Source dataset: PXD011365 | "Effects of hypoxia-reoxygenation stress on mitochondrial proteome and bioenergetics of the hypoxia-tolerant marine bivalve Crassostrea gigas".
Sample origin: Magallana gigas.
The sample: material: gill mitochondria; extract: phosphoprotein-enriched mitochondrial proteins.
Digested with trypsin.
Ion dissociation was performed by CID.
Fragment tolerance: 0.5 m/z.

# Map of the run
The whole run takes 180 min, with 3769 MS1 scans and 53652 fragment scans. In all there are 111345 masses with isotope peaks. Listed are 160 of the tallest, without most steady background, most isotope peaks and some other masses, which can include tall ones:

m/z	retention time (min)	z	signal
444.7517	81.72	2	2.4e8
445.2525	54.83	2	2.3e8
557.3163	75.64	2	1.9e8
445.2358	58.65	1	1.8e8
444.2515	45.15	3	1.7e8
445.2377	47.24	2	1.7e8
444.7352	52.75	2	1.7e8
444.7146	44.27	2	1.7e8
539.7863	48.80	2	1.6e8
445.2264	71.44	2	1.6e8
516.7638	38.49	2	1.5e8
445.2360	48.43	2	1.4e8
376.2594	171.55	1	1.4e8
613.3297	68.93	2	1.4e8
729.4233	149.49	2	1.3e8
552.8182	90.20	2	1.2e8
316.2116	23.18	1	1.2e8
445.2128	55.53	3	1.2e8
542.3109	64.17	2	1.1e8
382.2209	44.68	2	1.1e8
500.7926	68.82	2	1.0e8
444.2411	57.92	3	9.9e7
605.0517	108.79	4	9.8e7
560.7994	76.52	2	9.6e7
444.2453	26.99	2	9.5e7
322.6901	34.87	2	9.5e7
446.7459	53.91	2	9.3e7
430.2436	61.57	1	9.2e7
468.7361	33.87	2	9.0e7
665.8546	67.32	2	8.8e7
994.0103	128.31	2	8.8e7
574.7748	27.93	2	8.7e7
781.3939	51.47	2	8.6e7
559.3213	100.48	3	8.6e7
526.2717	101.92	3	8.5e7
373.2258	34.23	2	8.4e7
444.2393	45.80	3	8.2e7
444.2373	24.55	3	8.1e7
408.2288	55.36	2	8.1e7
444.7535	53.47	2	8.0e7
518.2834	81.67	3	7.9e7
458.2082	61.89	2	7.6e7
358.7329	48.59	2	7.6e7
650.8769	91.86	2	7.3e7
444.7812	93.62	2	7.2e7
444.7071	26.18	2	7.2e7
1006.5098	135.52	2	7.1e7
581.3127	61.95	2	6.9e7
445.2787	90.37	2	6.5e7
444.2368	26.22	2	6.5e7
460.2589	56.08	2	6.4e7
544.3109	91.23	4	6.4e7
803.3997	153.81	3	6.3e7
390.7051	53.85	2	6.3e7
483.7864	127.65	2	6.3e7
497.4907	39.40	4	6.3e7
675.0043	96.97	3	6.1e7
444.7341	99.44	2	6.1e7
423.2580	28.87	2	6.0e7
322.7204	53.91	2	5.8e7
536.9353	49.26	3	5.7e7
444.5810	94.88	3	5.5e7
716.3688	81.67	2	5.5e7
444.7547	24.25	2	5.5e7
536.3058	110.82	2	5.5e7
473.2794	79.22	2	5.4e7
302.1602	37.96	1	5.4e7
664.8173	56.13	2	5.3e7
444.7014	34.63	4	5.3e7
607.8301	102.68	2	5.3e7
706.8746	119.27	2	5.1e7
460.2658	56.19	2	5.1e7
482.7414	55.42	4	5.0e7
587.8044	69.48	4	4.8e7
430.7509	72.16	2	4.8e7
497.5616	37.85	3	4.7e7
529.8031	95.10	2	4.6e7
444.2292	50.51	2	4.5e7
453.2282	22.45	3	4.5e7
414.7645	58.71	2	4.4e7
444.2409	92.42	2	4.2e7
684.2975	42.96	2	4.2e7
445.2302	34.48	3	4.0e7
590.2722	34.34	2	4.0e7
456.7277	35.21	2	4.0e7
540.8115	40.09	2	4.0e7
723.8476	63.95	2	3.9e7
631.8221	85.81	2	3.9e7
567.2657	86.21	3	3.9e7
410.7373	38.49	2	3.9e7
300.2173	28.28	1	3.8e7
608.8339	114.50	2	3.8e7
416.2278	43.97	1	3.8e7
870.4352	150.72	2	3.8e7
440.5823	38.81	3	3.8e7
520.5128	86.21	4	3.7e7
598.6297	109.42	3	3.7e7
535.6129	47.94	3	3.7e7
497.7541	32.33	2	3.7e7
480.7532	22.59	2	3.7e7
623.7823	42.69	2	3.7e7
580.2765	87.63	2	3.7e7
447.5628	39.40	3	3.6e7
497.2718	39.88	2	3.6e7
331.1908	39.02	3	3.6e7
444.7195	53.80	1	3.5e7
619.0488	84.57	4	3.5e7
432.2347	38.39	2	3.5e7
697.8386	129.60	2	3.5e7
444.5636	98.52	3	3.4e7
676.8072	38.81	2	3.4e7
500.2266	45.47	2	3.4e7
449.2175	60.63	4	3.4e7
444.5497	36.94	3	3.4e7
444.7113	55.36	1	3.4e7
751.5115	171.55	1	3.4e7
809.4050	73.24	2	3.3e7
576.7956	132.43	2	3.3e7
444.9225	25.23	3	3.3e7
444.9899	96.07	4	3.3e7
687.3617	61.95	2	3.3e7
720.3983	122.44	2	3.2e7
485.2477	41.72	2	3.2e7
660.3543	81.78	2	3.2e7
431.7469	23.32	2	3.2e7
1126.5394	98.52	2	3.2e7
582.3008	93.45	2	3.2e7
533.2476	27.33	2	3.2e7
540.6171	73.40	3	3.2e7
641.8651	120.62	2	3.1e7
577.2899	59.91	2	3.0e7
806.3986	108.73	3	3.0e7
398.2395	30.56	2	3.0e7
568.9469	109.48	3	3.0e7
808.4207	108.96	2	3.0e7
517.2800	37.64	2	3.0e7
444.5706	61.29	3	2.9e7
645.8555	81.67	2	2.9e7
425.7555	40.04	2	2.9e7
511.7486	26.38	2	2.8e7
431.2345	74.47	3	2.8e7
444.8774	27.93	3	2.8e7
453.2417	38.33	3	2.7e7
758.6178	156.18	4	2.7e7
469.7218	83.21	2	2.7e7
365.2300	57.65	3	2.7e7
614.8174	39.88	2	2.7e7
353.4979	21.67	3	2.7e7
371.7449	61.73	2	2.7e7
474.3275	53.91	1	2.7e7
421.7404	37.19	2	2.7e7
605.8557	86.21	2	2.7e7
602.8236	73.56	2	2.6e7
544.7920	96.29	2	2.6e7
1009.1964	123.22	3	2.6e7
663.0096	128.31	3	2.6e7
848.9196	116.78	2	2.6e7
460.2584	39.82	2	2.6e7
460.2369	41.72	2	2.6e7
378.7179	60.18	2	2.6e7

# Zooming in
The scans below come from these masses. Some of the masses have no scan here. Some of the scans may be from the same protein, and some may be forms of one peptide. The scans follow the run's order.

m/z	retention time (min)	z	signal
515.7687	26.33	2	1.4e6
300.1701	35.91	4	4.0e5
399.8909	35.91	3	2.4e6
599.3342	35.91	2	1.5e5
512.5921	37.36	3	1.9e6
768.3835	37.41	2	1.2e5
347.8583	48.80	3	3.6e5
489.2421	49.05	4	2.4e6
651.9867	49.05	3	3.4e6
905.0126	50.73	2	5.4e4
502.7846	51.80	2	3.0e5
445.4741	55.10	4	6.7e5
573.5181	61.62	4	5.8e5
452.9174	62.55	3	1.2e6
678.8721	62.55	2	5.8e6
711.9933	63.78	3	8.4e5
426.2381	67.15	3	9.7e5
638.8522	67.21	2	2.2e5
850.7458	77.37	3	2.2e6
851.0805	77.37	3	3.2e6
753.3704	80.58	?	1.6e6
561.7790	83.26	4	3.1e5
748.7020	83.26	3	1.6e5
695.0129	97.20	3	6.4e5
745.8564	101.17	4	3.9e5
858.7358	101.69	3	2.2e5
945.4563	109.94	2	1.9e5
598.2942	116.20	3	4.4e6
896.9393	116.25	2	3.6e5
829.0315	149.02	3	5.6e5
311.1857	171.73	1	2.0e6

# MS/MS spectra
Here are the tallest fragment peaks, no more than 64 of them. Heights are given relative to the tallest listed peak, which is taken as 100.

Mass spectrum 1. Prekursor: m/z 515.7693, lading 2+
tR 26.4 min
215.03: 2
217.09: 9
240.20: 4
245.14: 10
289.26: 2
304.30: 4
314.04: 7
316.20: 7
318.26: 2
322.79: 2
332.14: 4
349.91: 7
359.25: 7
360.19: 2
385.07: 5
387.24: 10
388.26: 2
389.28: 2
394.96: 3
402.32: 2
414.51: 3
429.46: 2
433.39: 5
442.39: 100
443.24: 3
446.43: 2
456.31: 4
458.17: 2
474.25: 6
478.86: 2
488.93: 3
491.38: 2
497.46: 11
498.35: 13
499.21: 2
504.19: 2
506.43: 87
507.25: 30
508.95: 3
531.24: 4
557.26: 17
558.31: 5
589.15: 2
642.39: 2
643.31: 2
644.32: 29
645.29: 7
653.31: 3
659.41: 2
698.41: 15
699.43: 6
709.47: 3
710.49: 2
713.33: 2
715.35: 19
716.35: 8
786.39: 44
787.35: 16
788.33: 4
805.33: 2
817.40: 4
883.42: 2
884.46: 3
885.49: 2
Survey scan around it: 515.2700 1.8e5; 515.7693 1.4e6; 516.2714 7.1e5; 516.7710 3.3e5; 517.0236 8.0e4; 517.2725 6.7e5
Fragment matches:
442.39,y_10^2
506.43,precursor-H2O^2
786.39,y_9
644.32,y_7
715.35,y_8
557.26,y_6
787.35,y_9+i
698.41,y_8-NH3
245.14,b_2
387.24,b_4
217.09,a_2
716.35,y_8+i
316.20,b_3
645.29,y_7+i
359.25,a_4
474.25,b_5
699.43,y_8-NH3+i
558.31,y_6+i
456.31,b_5-H2O
884.46,b_10
883.42,y_10
389.28,y_4
642.39,b_7
388.26,b_4+i
885.49,b_10+i
713.33,b_8
First choice: FPAASPAAGNK
Probability correct: 99%
Source protein: 2-oxoglutarate dehydrogenase, mitochondrial (CGI_10019543, K1PL35, Magallana gigas)

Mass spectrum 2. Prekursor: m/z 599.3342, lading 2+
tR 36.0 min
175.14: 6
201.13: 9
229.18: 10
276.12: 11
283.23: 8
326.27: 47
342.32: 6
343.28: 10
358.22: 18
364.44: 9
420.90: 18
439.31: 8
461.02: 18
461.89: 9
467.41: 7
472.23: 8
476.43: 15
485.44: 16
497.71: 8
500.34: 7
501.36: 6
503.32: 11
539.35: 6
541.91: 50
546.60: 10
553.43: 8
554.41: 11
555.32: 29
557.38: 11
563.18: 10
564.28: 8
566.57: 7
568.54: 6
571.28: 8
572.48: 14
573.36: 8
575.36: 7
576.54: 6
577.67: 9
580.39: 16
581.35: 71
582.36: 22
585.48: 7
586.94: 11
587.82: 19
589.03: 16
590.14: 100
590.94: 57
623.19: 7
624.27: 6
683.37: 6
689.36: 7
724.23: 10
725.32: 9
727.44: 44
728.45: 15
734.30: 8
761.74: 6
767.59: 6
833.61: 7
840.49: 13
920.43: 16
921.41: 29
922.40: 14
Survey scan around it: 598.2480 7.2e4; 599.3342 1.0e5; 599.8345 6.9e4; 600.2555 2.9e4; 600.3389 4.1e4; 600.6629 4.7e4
Fragment matches:
541.91,y_9^2
727.44,y_6
420.90,y_7^2
358.22,b_3
485.44,y_8^2 or y_4-H2O
728.45,y_6+i
840.49,y_7
503.32,y_4
229.18,b_2
364.44,y_6^2
201.13,a_2
175.14,y_1
First choice: DLEIHSSLKR
Probability correct: 95%
Source protein: 2-oxoglutarate dehydrogenase, mitochondrial (CGI_10019543, K1PL35, Magallana gigas)

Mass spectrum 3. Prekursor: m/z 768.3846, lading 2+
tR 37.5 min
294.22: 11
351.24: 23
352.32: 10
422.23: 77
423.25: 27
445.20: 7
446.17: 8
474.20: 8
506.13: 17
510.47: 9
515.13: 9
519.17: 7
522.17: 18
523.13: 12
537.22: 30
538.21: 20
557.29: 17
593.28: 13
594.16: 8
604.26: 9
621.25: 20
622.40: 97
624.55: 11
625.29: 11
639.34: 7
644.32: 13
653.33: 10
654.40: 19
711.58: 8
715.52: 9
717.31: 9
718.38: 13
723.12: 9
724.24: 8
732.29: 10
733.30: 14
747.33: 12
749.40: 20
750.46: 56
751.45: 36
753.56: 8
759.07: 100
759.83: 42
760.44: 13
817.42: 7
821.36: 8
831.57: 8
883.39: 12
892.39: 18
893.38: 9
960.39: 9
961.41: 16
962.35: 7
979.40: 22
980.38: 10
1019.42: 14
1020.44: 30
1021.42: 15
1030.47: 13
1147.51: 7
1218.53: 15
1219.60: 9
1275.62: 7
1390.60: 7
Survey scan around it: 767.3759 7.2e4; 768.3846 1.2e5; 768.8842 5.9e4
Relative to scan 1, this peptide measures about 505.23 Da heavier. The peaks in common include scan 1's y_6, y_7 and y_10. Shifted by that mass: that scan's b_2 to 750.46 (b_6 here), b_3 to 821.36 (b_7 here), b_4 to 892.39 (b_8 here), b_5 to 979.40 (b_9 here), b_7 to 1147.51 (b_11 here).
Fragment matches:
759.07,precursor-H2O^2
622.40,y_13^2
750.46,b_6
979.40,b_9
892.39,b_8
506.13,b_4
557.29,y_6
961.41,b_9-H2O
1218.53,b_12
733.30,b_6-NH3
644.32,y_7
1030.47,y_11
883.39,y_10
625.29,a_5
980.38,b_9+i
732.29,b_6-H2O
653.33,b_5
1219.60,b_12+i
893.38,b_8+i
821.36,b_7
1275.62,b_13
1147.51,b_11
First choice: YEGRFPAASPAAGNK
Probability correct: 99%
Source protein: 2-oxoglutarate dehydrogenase, mitochondrial (CGI_10019543, K1PL35, Magallana gigas)

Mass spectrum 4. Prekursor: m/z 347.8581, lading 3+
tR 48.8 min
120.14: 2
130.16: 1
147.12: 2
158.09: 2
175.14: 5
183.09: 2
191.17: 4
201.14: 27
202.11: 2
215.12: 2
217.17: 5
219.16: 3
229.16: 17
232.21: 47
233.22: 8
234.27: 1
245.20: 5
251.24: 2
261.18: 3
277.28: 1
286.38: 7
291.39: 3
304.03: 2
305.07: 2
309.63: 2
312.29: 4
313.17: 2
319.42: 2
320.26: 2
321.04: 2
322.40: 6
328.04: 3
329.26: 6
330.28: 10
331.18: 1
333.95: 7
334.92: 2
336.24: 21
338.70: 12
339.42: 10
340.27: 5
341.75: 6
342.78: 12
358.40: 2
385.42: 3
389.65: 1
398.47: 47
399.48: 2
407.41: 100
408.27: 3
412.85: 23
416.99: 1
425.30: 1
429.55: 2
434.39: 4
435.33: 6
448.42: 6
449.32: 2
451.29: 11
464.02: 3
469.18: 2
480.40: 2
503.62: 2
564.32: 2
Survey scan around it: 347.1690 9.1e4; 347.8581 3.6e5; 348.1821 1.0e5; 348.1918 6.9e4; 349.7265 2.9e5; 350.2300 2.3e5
Fragment matches:
407.41,y_7^2
398.47,y_7-H2O^2
201.14,a_2
229.16,b_2
342.78,y_6^2
330.28,y_3-NH3 or a_3
339.42,b_6-H2O^2
329.26,y_3-H2O
434.39,y_4
First choice: DLEIHSSLK
Probability correct: 75%
Alternatives: another sequence or form - 25%
Source protein: 2-oxoglutarate dehydrogenase, mitochondrial (CGI_10019543, K1PL35, Magallana gigas), if the peptide is right

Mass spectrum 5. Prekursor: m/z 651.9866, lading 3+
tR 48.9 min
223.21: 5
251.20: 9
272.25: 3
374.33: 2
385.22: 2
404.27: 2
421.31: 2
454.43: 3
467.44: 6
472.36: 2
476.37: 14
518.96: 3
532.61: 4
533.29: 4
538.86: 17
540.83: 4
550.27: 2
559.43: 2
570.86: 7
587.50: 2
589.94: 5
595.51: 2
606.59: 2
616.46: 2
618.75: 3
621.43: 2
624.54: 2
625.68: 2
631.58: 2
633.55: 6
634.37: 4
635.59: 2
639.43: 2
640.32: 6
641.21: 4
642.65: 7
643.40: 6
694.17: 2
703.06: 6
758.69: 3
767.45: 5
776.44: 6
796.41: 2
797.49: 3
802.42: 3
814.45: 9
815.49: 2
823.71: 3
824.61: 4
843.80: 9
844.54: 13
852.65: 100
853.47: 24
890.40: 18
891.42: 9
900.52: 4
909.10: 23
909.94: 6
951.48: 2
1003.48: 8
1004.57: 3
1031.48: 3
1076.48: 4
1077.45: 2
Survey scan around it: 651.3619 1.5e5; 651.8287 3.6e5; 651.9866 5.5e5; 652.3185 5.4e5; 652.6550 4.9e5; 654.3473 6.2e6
Fragment matches:
852.65,y_14^2
909.10,y_15^2
890.40,y_7
476.37,b_8^2
891.42,y_7+i
843.80,y_14-H2O^2 or y_14-NH3^2
814.45,b_7
251.20,b_2
1003.48,y_8
570.86,y_9^2
776.44,y_6
589.94,b_10^2
223.21,a_2
533.29,y_4
1004.57,y_8+i
796.41,b_7-H2O
951.48,b_8
815.49,b_7+i
404.27,y_3
421.31,b_4
First choice: HIGIEYTHINNEEQTR
Probability correct: 99%
Source protein: 2-oxoglutarate dehydrogenase, mitochondrial (CGI_10019543, K1PL35, Magallana gigas)

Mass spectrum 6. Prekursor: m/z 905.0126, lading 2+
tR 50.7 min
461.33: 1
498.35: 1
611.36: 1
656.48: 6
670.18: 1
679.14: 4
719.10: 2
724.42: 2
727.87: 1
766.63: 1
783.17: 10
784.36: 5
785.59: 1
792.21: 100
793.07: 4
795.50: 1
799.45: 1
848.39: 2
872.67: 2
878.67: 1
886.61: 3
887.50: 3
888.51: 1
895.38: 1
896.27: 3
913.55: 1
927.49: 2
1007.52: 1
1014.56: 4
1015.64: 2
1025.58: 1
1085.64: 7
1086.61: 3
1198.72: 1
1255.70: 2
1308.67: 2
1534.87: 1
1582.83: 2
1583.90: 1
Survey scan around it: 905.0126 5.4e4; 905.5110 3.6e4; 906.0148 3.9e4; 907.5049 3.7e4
Fragment matches:
792.21,y_15^2
783.17,y_15-H2O^2
1085.64,y_10
656.48,y_6
1014.56,y_9
679.14,y_13^2
1086.61,y_10+i
1015.64,y_9+i
1582.83,y_15
724.42,b_7
1583.90,y_15+i
795.50,b_8
1025.58,b_10
611.36,b_6
1534.87,b_15
1007.52,b_10-H2O
First choice: IIPETGIATEKPQGVQK
Probability correct: 99%
Source protein: 2-oxoglutarate dehydrogenase, mitochondrial (CGI_10019543, K1PL35, Magallana gigas)

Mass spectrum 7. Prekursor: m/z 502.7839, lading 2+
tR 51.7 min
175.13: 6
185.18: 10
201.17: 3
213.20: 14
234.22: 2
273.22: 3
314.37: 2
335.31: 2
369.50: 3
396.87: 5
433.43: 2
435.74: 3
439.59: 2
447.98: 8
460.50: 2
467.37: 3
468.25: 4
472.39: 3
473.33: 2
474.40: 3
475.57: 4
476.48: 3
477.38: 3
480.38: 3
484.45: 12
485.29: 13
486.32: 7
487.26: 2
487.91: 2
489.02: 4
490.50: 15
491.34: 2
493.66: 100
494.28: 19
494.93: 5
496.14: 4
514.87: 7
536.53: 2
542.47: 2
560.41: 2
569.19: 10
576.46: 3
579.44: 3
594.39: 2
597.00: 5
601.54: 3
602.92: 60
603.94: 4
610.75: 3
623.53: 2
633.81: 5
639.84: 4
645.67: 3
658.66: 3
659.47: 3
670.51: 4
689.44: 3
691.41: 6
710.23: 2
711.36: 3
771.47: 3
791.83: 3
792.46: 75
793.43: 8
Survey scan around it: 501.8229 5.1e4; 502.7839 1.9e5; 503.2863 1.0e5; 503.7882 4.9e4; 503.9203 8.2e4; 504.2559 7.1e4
Fragment matches:
493.66,precursor-H2O^2
792.46,y_7
213.20,b_2
185.18,a_2
793.43,y_7+i
691.41,y_6
670.51,b_6
771.47,b_7
576.46,y_5
335.31,y_3
314.37,b_3
234.22,y_2
First choice: LVTDQLTSK
Probability correct: 99%
Source protein: IST1 homolog (CGI_10028370, K1QK98, Magallana gigas)

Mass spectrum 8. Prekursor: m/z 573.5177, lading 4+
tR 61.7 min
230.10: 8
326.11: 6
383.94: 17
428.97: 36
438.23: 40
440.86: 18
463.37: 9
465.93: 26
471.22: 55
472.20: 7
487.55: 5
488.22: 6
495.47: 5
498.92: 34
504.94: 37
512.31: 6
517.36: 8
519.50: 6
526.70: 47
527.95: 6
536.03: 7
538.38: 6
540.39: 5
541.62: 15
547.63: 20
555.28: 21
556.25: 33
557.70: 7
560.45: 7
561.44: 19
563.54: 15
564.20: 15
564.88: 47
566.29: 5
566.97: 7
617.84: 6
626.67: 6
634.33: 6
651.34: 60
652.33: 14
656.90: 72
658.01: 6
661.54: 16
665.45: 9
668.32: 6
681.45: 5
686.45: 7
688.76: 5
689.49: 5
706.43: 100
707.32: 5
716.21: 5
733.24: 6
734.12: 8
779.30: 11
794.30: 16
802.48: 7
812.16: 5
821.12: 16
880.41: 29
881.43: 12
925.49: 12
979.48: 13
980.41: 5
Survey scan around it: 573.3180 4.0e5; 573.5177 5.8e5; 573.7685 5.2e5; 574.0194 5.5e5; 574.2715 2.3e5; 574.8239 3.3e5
Fragment matches:
706.43,b_12^2
656.90,b_11^2
651.34,y_5
471.22,b_12^3
526.70,b_9^2
438.23,b_11^3
504.94,b_13^3
880.41,y_7
465.93,b_4
547.63,b_14^3
440.86,y_7^2 or y_3
383.94,b_10^3
821.12,b_14^2
661.54,b_17^3
652.33,y_5+i
979.48,y_8
881.43,y_7+i
779.30,y_6
980.41,y_8+i
First choice: RN[+0.9840]GHNENDNPYVTQPIMYK
Probability correct: 65%
Alternatives: RNGHNEN[+0.9840]DNPYVTQPIMYK - 10%; RNGHNENDN[+0.9840]PYVTQPIMYK - 10%; RNGHN[+0.9840]ENDNPYVTQPIMYK - 10%
These differ only in where the modification sits.
Source protein: 2-oxoglutarate dehydrogenase, mitochondrial (CGI_10019543, K1PL35, Magallana gigas)

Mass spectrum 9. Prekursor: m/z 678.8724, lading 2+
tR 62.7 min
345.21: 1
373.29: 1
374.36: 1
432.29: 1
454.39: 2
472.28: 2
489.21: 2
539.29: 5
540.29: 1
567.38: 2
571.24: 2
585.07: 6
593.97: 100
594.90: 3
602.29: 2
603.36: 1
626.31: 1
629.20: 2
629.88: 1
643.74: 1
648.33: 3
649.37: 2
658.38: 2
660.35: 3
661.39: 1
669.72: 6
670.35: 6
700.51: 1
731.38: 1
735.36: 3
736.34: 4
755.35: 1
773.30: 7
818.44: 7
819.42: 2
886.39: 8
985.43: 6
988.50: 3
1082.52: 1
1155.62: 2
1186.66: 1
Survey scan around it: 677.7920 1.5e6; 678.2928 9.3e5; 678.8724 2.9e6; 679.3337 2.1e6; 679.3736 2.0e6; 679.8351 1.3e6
Fragment matches:
593.97,y_11^2
818.44,y_7
539.29,b_6
988.50,y_9
819.42,y_7+i
540.29,b_6+i
First choice: VAPTGISEDIVQK
Probability correct: 99%
Source protein: 2-oxoglutarate dehydrogenase, mitochondrial (CGI_10019543, K1PL35, Magallana gigas)

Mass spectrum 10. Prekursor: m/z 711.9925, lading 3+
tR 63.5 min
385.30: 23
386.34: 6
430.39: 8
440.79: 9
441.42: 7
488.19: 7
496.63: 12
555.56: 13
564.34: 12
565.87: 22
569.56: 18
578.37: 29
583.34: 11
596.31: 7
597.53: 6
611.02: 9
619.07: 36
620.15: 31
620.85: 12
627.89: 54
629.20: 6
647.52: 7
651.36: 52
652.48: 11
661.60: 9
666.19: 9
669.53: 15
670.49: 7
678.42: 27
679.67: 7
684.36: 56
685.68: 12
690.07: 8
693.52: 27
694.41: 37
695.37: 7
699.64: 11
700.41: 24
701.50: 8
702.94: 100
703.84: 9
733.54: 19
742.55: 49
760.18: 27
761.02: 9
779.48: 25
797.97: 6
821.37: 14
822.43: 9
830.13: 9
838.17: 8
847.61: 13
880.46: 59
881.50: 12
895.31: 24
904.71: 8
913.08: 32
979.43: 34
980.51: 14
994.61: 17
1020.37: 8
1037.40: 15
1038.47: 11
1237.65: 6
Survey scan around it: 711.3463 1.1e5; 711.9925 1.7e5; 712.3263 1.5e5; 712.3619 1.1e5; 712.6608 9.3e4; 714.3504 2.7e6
Fragment matches:
880.46,y_7
627.89,b_11^2
651.36,y_5
742.55,b_13^2
979.43,y_8
913.08,b_16^2
578.37,b_10^2
678.42,b_12^2
779.48,y_6
895.31,b_8
733.54,b_13-H2O^2
994.61,b_17^2
980.51,y_8+i
847.61,b_15^2 or y_14-H2O^2
881.50,y_7+i
496.63,b_9^2
652.48,y_5+i
666.19,b_6
440.79,y_7^2
First choice: NGHNENDNPYVTQPIMYK
Probability correct: 99%
Source protein: 2-oxoglutarate dehydrogenase, mitochondrial (CGI_10019543, K1PL35, Magallana gigas)

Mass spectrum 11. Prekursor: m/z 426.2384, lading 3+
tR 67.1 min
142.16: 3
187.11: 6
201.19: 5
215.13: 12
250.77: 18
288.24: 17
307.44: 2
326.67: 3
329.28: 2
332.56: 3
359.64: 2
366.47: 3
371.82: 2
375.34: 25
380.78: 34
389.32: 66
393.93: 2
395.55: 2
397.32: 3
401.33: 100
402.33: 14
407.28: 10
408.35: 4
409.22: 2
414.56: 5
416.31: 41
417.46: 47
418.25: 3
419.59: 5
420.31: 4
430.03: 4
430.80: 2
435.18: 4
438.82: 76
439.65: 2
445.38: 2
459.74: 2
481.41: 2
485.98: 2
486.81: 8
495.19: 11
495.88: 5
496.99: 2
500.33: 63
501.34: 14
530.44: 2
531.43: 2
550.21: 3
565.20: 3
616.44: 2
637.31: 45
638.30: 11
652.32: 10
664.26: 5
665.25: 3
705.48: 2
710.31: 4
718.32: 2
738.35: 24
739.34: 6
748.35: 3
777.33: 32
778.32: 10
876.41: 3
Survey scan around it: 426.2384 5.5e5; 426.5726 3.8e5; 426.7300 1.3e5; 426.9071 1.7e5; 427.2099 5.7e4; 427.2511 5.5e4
Fragment matches:
401.33,y_3
438.82,b_7^2
389.32,b_6^2
500.33,y_4
777.33,b_6
250.77,y_4^2
288.24,y_2
402.33,y_3+i
501.34,y_4+i
495.19,b_8^2
778.32,b_6+i
407.28,a_3
201.19,y_3^2
664.26,b_5
435.18,b_3
550.21,b_4
665.25,b_5+i
876.41,b_7
332.56,b_5^2
307.44,y_5^2
First choice: YRDDNLVLIR
Probability correct: 90%

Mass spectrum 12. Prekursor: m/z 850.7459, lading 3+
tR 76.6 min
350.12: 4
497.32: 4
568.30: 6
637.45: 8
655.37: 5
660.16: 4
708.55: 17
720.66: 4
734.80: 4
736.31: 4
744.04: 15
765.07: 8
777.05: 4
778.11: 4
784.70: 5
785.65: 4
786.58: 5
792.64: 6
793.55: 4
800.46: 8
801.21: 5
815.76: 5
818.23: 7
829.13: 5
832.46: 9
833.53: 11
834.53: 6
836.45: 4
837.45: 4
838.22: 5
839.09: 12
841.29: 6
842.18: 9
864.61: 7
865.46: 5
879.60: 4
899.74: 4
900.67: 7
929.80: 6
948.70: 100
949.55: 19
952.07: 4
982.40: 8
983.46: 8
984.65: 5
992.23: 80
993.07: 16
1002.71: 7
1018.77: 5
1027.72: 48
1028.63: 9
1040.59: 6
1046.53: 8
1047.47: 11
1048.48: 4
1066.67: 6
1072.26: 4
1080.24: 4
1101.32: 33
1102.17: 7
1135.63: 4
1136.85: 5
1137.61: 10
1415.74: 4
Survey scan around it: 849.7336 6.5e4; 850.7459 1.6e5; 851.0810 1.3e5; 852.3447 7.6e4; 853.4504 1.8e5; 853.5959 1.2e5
Fragment matches:
948.70,y_18^2
992.23,y_19^2
1027.72,y_20^2
1101.32,y_21^2
708.55,y_13^2
744.04,y_14^2
1047.47,b_10-NH3
833.53,b_16^2
1046.53,b_10-H2O
982.40,y_9
800.46,y_15^2
864.61,y_16^2
568.30,b_5
655.37,b_6
1415.74,y_13
1048.48,b_10-NH3+i
497.32,b_4
350.12,b_3
1135.63,b_11
First choice: YGEFASPAQLAPHAQPSSSVNTYK
Probability correct: 99%
Source protein: 2-oxoglutarate dehydrogenase, mitochondrial (CGI_10019543, K1PL35, Magallana gigas)

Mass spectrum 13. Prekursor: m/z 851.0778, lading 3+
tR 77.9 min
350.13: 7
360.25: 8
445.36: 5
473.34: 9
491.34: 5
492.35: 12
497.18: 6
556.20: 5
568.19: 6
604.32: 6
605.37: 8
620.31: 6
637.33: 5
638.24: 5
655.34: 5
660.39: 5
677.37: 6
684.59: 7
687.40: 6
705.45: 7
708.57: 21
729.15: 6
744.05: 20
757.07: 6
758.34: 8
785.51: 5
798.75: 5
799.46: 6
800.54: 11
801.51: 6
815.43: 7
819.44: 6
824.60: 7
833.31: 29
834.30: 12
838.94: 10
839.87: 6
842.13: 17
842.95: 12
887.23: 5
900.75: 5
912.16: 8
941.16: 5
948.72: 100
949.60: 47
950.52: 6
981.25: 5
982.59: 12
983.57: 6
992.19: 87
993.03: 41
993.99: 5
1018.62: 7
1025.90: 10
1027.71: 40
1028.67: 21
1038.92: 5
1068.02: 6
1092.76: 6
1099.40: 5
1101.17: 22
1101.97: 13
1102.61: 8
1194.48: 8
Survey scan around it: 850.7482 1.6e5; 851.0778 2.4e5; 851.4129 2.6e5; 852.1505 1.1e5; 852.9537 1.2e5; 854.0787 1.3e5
Fragment matches:
948.72,y_18^2
992.19,y_19^2
1027.71,y_20^2
833.31,b_16^2
492.35,y_9^2
473.34,y_13^3
350.13,b_3
568.19,b_5
497.18,b_4
799.46,y_7
637.33,b_6-H2O
660.39,y_12^2
655.34,b_6
First choice: YGEFASPAQLAPHAQPSSSVN[+0.9840]TYK
Probability correct: 40%
Alternatives: YGEFASPAQLAPHAQPSSSVNTYK via the M+1 peak - 30%; YGEFASPAQLAPHAQ[+0.9840]PSSSVNTYK - 10%; YGEFASPAQ[+0.9840]LAPHAQPSSSVNTYK - 10%
Source protein: 2-oxoglutarate dehydrogenase, mitochondrial (CGI_10019543, K1PL35, Magallana gigas)

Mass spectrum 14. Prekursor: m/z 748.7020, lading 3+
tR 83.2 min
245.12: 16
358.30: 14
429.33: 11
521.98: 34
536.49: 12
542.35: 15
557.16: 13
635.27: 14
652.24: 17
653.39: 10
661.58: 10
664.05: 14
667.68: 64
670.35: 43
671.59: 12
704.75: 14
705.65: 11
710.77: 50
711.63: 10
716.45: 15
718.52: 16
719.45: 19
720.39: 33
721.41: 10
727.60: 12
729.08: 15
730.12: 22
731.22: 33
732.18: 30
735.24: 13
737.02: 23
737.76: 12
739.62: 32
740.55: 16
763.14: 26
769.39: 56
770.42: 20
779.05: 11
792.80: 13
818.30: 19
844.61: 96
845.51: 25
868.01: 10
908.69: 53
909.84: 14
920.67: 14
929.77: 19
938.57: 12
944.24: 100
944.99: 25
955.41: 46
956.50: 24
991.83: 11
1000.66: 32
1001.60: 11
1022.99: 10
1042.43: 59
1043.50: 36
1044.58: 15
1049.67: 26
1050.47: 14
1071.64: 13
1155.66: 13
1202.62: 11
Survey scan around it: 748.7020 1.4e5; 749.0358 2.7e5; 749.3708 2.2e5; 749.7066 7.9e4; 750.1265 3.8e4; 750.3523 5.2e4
Fragment matches:
944.24,y_16^2
844.61,y_14^2
667.68,y_17^3
1042.43,y_8
769.39,y_6
908.69,y_15^2
710.77,y_18^3
955.41,y_7
670.35,y_5
1043.50,y_8+i
521.98,y_8^2
720.39,b_6
1000.66,y_17^2
763.14,y_13^2
1049.67,b_18^2
956.50,y_7+i
770.42,y_6+i
245.12,b_2
542.35,y_4
358.30,b_3
1155.66,y_9
536.49,b_10-H2O^2
429.33,b_4
1202.62,b_11
779.05,b_14-H2O^2
721.41,b_6+i
First choice: DEIAKYPNASISWVQEEHK
Probability correct: 99%
Source protein: 2-oxoglutarate dehydrogenase, mitochondrial (CGI_10019543, K1PL35, Magallana gigas)

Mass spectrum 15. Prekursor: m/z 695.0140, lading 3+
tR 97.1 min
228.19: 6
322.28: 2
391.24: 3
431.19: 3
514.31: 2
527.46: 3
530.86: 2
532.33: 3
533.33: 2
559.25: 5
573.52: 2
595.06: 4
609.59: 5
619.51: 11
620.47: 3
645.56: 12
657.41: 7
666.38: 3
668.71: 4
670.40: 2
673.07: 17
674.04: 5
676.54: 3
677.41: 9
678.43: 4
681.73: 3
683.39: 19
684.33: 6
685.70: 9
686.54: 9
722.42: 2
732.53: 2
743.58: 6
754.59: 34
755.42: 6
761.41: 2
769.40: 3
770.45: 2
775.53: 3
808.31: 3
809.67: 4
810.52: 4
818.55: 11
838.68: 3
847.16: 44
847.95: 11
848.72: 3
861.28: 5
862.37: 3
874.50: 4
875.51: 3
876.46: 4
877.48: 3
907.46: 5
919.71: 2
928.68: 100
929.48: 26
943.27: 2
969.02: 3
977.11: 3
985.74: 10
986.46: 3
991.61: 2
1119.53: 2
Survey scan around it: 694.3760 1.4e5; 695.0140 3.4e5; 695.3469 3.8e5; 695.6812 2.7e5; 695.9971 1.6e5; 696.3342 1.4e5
Fragment matches:
928.68,y_17^2
847.16,y_16^2
754.59,y_14^2
673.07,y_13^2
818.55,y_15^2
619.51,y_17^3
985.74,y_18^2
228.19,b_2
876.46,y_8
391.24,b_3
431.19,b_4-NH3
969.02,b_18^2
530.86,y_10^2
761.41,y_7
First choice: LNYGQYGVQALDGGYLSHK
Probability correct: 99%
Source protein: Large ribosomal subunit protein uL16m (A0A8W8KHY6, Magallana gigas)

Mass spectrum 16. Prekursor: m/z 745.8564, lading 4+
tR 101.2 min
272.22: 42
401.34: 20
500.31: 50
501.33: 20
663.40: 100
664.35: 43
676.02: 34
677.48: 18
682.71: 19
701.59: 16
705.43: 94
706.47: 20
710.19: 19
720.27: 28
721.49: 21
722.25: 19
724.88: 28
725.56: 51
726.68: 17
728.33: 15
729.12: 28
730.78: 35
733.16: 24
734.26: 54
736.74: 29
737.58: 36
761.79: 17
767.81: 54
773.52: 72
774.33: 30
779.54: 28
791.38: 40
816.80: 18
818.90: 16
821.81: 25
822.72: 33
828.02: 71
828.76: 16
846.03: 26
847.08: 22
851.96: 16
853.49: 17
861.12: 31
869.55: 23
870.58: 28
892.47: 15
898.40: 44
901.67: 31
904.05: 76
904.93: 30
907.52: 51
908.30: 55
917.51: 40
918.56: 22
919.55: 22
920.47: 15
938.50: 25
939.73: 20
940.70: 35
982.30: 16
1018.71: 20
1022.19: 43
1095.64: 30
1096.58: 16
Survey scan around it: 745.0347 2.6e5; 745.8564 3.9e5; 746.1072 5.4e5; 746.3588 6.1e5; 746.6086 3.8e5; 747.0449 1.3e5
Fragment matches:
663.40,y_5
904.05,b_23^3
828.02,b_21^3
907.52,y_23^3
500.31,y_4
664.35,y_5+i
1022.19,b_18^2
272.22,y_2
791.38,y_6
730.78,b_19^3
861.12,b_22^3
1095.64,b_19^2
720.27,y_12^2
846.03,y_21^3
938.50,y_7
869.55,y_22^3
501.33,y_4+i
401.34,y_3
1018.71,b_9
853.49,y_14^2
982.30,y_16^2
892.47,b_15^2
First choice: YPNASISWVQEEHKNMGAFQYVEPR
Probability correct: 99%
Source protein: 2-oxoglutarate dehydrogenase, mitochondrial (CGI_10019543, K1PL35, Magallana gigas)

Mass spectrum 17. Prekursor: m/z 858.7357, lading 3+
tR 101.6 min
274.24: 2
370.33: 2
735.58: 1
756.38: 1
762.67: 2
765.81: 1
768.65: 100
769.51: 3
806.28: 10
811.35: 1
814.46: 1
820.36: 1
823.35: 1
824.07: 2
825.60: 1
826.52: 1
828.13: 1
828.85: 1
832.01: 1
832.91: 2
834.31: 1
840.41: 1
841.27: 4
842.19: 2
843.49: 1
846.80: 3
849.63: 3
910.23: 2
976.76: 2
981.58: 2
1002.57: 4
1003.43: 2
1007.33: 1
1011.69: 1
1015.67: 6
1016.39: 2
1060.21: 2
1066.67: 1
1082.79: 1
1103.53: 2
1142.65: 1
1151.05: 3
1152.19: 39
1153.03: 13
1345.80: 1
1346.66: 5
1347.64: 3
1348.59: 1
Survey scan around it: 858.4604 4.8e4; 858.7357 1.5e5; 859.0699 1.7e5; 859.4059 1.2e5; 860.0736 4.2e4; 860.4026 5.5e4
Fragment matches:
768.65,y_21^3
1152.19,y_21^2
806.28,y_22^3
1015.67,b_10-NH3
1002.57,y_18^2
1151.05,b_22^2
846.80,b_17^2
1103.53,y_20^2
910.23,y_16^2
First choice: GTIPSDGQYITDEIGSGHDEIDVR
Probability correct: 90%
Source protein: TNFR-Cys domain-containing protein (CGI_10014044, K1PRU9, Magallana gigas)

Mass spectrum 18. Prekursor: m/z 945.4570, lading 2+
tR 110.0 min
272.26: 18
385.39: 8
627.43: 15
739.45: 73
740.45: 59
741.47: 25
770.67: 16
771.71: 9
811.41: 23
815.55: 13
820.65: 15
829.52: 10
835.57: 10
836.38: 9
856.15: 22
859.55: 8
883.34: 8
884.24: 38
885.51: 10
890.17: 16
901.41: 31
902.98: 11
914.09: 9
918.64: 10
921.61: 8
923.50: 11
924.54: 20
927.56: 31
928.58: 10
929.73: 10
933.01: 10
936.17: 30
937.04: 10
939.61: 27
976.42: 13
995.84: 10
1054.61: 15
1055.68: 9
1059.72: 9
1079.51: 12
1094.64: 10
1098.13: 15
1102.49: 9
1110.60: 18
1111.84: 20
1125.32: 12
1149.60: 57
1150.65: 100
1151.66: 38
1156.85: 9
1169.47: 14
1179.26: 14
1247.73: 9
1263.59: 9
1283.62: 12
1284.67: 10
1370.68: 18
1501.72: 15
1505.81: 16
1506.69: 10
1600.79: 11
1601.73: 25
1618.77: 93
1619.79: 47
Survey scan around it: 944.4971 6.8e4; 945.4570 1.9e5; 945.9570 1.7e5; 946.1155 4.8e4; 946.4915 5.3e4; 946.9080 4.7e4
Fragment matches:
1618.77,b_14
1619.79,b_14+i
939.61,y_8
1601.73,b_14-NH3
1370.68,y_12
272.26,y_2
1505.81,b_13
627.43,y_5
1054.61,y_9
1501.72,y_13
815.55,y_14^2
1283.62,y_11
923.50,a_8
1600.79,b_14-H2O
1284.67,y_11+i
1506.69,b_13+i
836.38,b_7
1263.59,b_11
1055.68,y_9+i
385.39,y_3
921.61,y_8-H2O
First choice: FLQMSNDDPSQELIPR
Probability correct: 99%
Source protein: a variant or close relative of 2-oxoglutarate dehydrogenase, mitochondrial (CGI_10019543, K1PL35, Magallana gigas)

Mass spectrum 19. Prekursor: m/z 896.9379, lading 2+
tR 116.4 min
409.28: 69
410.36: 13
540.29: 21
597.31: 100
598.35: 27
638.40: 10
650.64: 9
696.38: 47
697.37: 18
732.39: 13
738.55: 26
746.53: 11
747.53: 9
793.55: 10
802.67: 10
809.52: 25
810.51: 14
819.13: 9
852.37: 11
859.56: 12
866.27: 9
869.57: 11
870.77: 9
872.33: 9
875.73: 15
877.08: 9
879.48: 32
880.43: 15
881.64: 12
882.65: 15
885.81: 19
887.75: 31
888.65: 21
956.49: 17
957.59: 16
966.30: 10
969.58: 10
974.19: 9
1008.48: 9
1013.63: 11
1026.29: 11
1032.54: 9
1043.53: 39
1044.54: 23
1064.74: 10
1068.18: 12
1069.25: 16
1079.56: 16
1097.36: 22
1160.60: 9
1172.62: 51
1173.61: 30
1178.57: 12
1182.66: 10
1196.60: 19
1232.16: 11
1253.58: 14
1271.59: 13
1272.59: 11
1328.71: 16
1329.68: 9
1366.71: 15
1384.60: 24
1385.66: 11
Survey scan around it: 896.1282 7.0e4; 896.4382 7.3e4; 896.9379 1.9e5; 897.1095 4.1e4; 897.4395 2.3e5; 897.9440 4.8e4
Fragment matches:
597.31,y_5
409.28,y_3
1172.62,y_10
696.38,y_6
1043.53,y_9
887.75,precursor-H2O^2
1173.61,y_10+i
598.35,y_5+i
738.55,y_13^2
809.52,y_7
1384.60,b_13
1044.54,y_9+i
540.29,y_4
1196.60,b_11
697.37,y_6+i
956.49,y_8
1328.71,y_12
1079.56,b_10-H2O
1366.71,b_13-H2O
1253.58,b_12
810.51,y_7+i
410.36,y_3+i
1271.59,y_11
732.39,b_7-H2O
1178.57,b_11-H2O
1272.59,y_11+i
1385.66,b_13+i
1329.68,y_12+i
First choice: STEFGVESFIVGMPHR
Probability correct: 99%
Source protein: 2-oxoglutarate dehydrogenase, mitochondrial (CGI_10019543, K1PL35, Magallana gigas)

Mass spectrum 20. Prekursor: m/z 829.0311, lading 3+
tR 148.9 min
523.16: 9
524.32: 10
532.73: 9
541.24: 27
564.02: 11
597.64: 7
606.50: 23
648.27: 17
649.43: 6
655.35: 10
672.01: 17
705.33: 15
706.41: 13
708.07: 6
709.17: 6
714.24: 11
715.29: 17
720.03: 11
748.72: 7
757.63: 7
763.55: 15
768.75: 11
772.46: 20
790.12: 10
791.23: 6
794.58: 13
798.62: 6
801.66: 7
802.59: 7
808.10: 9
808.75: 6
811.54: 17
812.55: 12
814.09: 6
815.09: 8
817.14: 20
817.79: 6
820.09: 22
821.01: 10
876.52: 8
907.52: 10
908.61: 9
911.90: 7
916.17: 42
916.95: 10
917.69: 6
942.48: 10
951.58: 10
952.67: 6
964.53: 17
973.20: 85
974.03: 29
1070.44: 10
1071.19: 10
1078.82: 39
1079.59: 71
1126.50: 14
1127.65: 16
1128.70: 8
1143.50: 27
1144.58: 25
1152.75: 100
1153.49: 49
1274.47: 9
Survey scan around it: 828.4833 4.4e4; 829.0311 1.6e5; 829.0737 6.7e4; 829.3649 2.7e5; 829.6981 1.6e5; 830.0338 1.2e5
Fragment matches:
1152.75,b_19^2
973.20,b_16^2
916.17,b_15^2
1078.82,b_18^2
541.24,y_4
1143.50,y_9
1144.58,y_9+i
606.50,b_10^2
820.09,b_14-H2O^2
772.46,b_13^2
672.01,b_11^2
715.29,b_12^2
763.55,b_13-H2O^2
1126.50,y_9-NH3
942.48,y_7
655.35,y_5
532.73,b_9^2
1274.47,y_10
523.16,y_4-H2O
First choice: QLHEQELDAFMSNIC[+71.0371]NPDFY
Probability correct: 40%
Alternatives: another sequence or form - 60%
Source protein: 2-oxoglutarate dehydrogenase, mitochondrial (CGI_10019543, K1PL35, Magallana gigas), if the peptide is right

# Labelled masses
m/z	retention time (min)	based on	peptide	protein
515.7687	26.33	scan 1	FPAASPAAGNK	2-oxoglutarate dehydrogenase, mitochondrial (K1PL35)
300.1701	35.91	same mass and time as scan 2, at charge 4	DLEIHSSLKR	2-oxoglutarate dehydrogenase, mitochondrial (K1PL35)
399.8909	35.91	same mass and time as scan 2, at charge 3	DLEIHSSLKR	2-oxoglutarate dehydrogenase, mitochondrial (K1PL35)
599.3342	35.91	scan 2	DLEIHSSLKR	2-oxoglutarate dehydrogenase, mitochondrial (K1PL35)
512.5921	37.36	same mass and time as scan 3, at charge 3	YEGRFPAASPAAGNK	2-oxoglutarate dehydrogenase, mitochondrial (K1PL35)
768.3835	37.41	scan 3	YEGRFPAASPAAGNK	2-oxoglutarate dehydrogenase, mitochondrial (K1PL35)
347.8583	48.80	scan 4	DLEIHSSLK (uncertain)	2-oxoglutarate dehydrogenase, mitochondrial (K1PL35), if the peptide is right
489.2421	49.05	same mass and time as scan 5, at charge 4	HIGIEYTHINNEEQTR	2-oxoglutarate dehydrogenase, mitochondrial (K1PL35)
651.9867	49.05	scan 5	HIGIEYTHINNEEQTR	2-oxoglutarate dehydrogenase, mitochondrial (K1PL35)
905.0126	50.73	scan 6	IIPETGIATEKPQGVQK	2-oxoglutarate dehydrogenase, mitochondrial (K1PL35)
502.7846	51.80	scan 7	LVTDQLTSK	IST1 homolog (K1QK98)
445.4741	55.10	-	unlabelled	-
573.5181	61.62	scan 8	RN[+0.9840]GHNENDNPYVTQPIMYK (site uncertain)	2-oxoglutarate dehydrogenase, mitochondrial (K1PL35)
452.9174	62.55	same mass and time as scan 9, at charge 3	VAPTGISEDIVQK	2-oxoglutarate dehydrogenase, mitochondrial (K1PL35)
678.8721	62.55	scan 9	VAPTGISEDIVQK	2-oxoglutarate dehydrogenase, mitochondrial (K1PL35)
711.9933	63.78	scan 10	NGHNENDNPYVTQPIMYK	2-oxoglutarate dehydrogenase, mitochondrial (K1PL35)
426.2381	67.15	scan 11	YRDDNLVLIR	-
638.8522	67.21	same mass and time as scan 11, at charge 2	YRDDNLVLIR	-
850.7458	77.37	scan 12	YGEFASPAQLAPHAQPSSSVNTYK	2-oxoglutarate dehydrogenase, mitochondrial (K1PL35)
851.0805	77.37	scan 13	YGEFASPAQLAPHAQPSSSVN[+0.9840]TYK (modification uncertain)	2-oxoglutarate dehydrogenase, mitochondrial (K1PL35)
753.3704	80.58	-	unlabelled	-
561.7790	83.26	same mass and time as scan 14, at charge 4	DEIAKYPNASISWVQEEHK	2-oxoglutarate dehydrogenase, mitochondrial (K1PL35)
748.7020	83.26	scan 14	DEIAKYPNASISWVQEEHK	2-oxoglutarate dehydrogenase, mitochondrial (K1PL35)
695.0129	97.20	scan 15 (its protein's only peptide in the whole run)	LNYGQYGVQALDGGYLSHK	Large ribosomal subunit protein uL16m (A0A8W8KHY6) (rests on one peptide)
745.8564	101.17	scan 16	YPNASISWVQEEHKNMGAFQYVEPR	2-oxoglutarate dehydrogenase, mitochondrial (K1PL35)
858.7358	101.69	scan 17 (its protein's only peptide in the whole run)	GTIPSDGQYITDEIGSGHDEIDVR	TNFR-Cys domain-containing protein (K1PRU9) (rests on one peptide)
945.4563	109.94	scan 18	FLQMSNDDPSQELIPR	a variant or close relative of 2-oxoglutarate dehydrogenase, mitochondrial (K1PL35)
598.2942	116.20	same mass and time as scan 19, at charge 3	STEFGVESFIVGMPHR	2-oxoglutarate dehydrogenase, mitochondrial (K1PL35)
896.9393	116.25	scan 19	STEFGVESFIVGMPHR	2-oxoglutarate dehydrogenase, mitochondrial (K1PL35)
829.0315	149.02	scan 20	QLHEQELDAFMSNIC[+71.0371]NPDFY (only a guess)	2-oxoglutarate dehydrogenase, mitochondrial (K1PL35), if the peptide is right
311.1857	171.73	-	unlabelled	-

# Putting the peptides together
- Scans 1, 2, 3, 5, 6, 8, 9, 10, 12, 13, 14, 16, 18 and 19: 13 peptides of 2-oxoglutarate dehydrogenase, mitochondrial (CGI_10019543, K1PL35, Magallana gigas) or of its close relatives. Scans 4 and 20 may belong here too.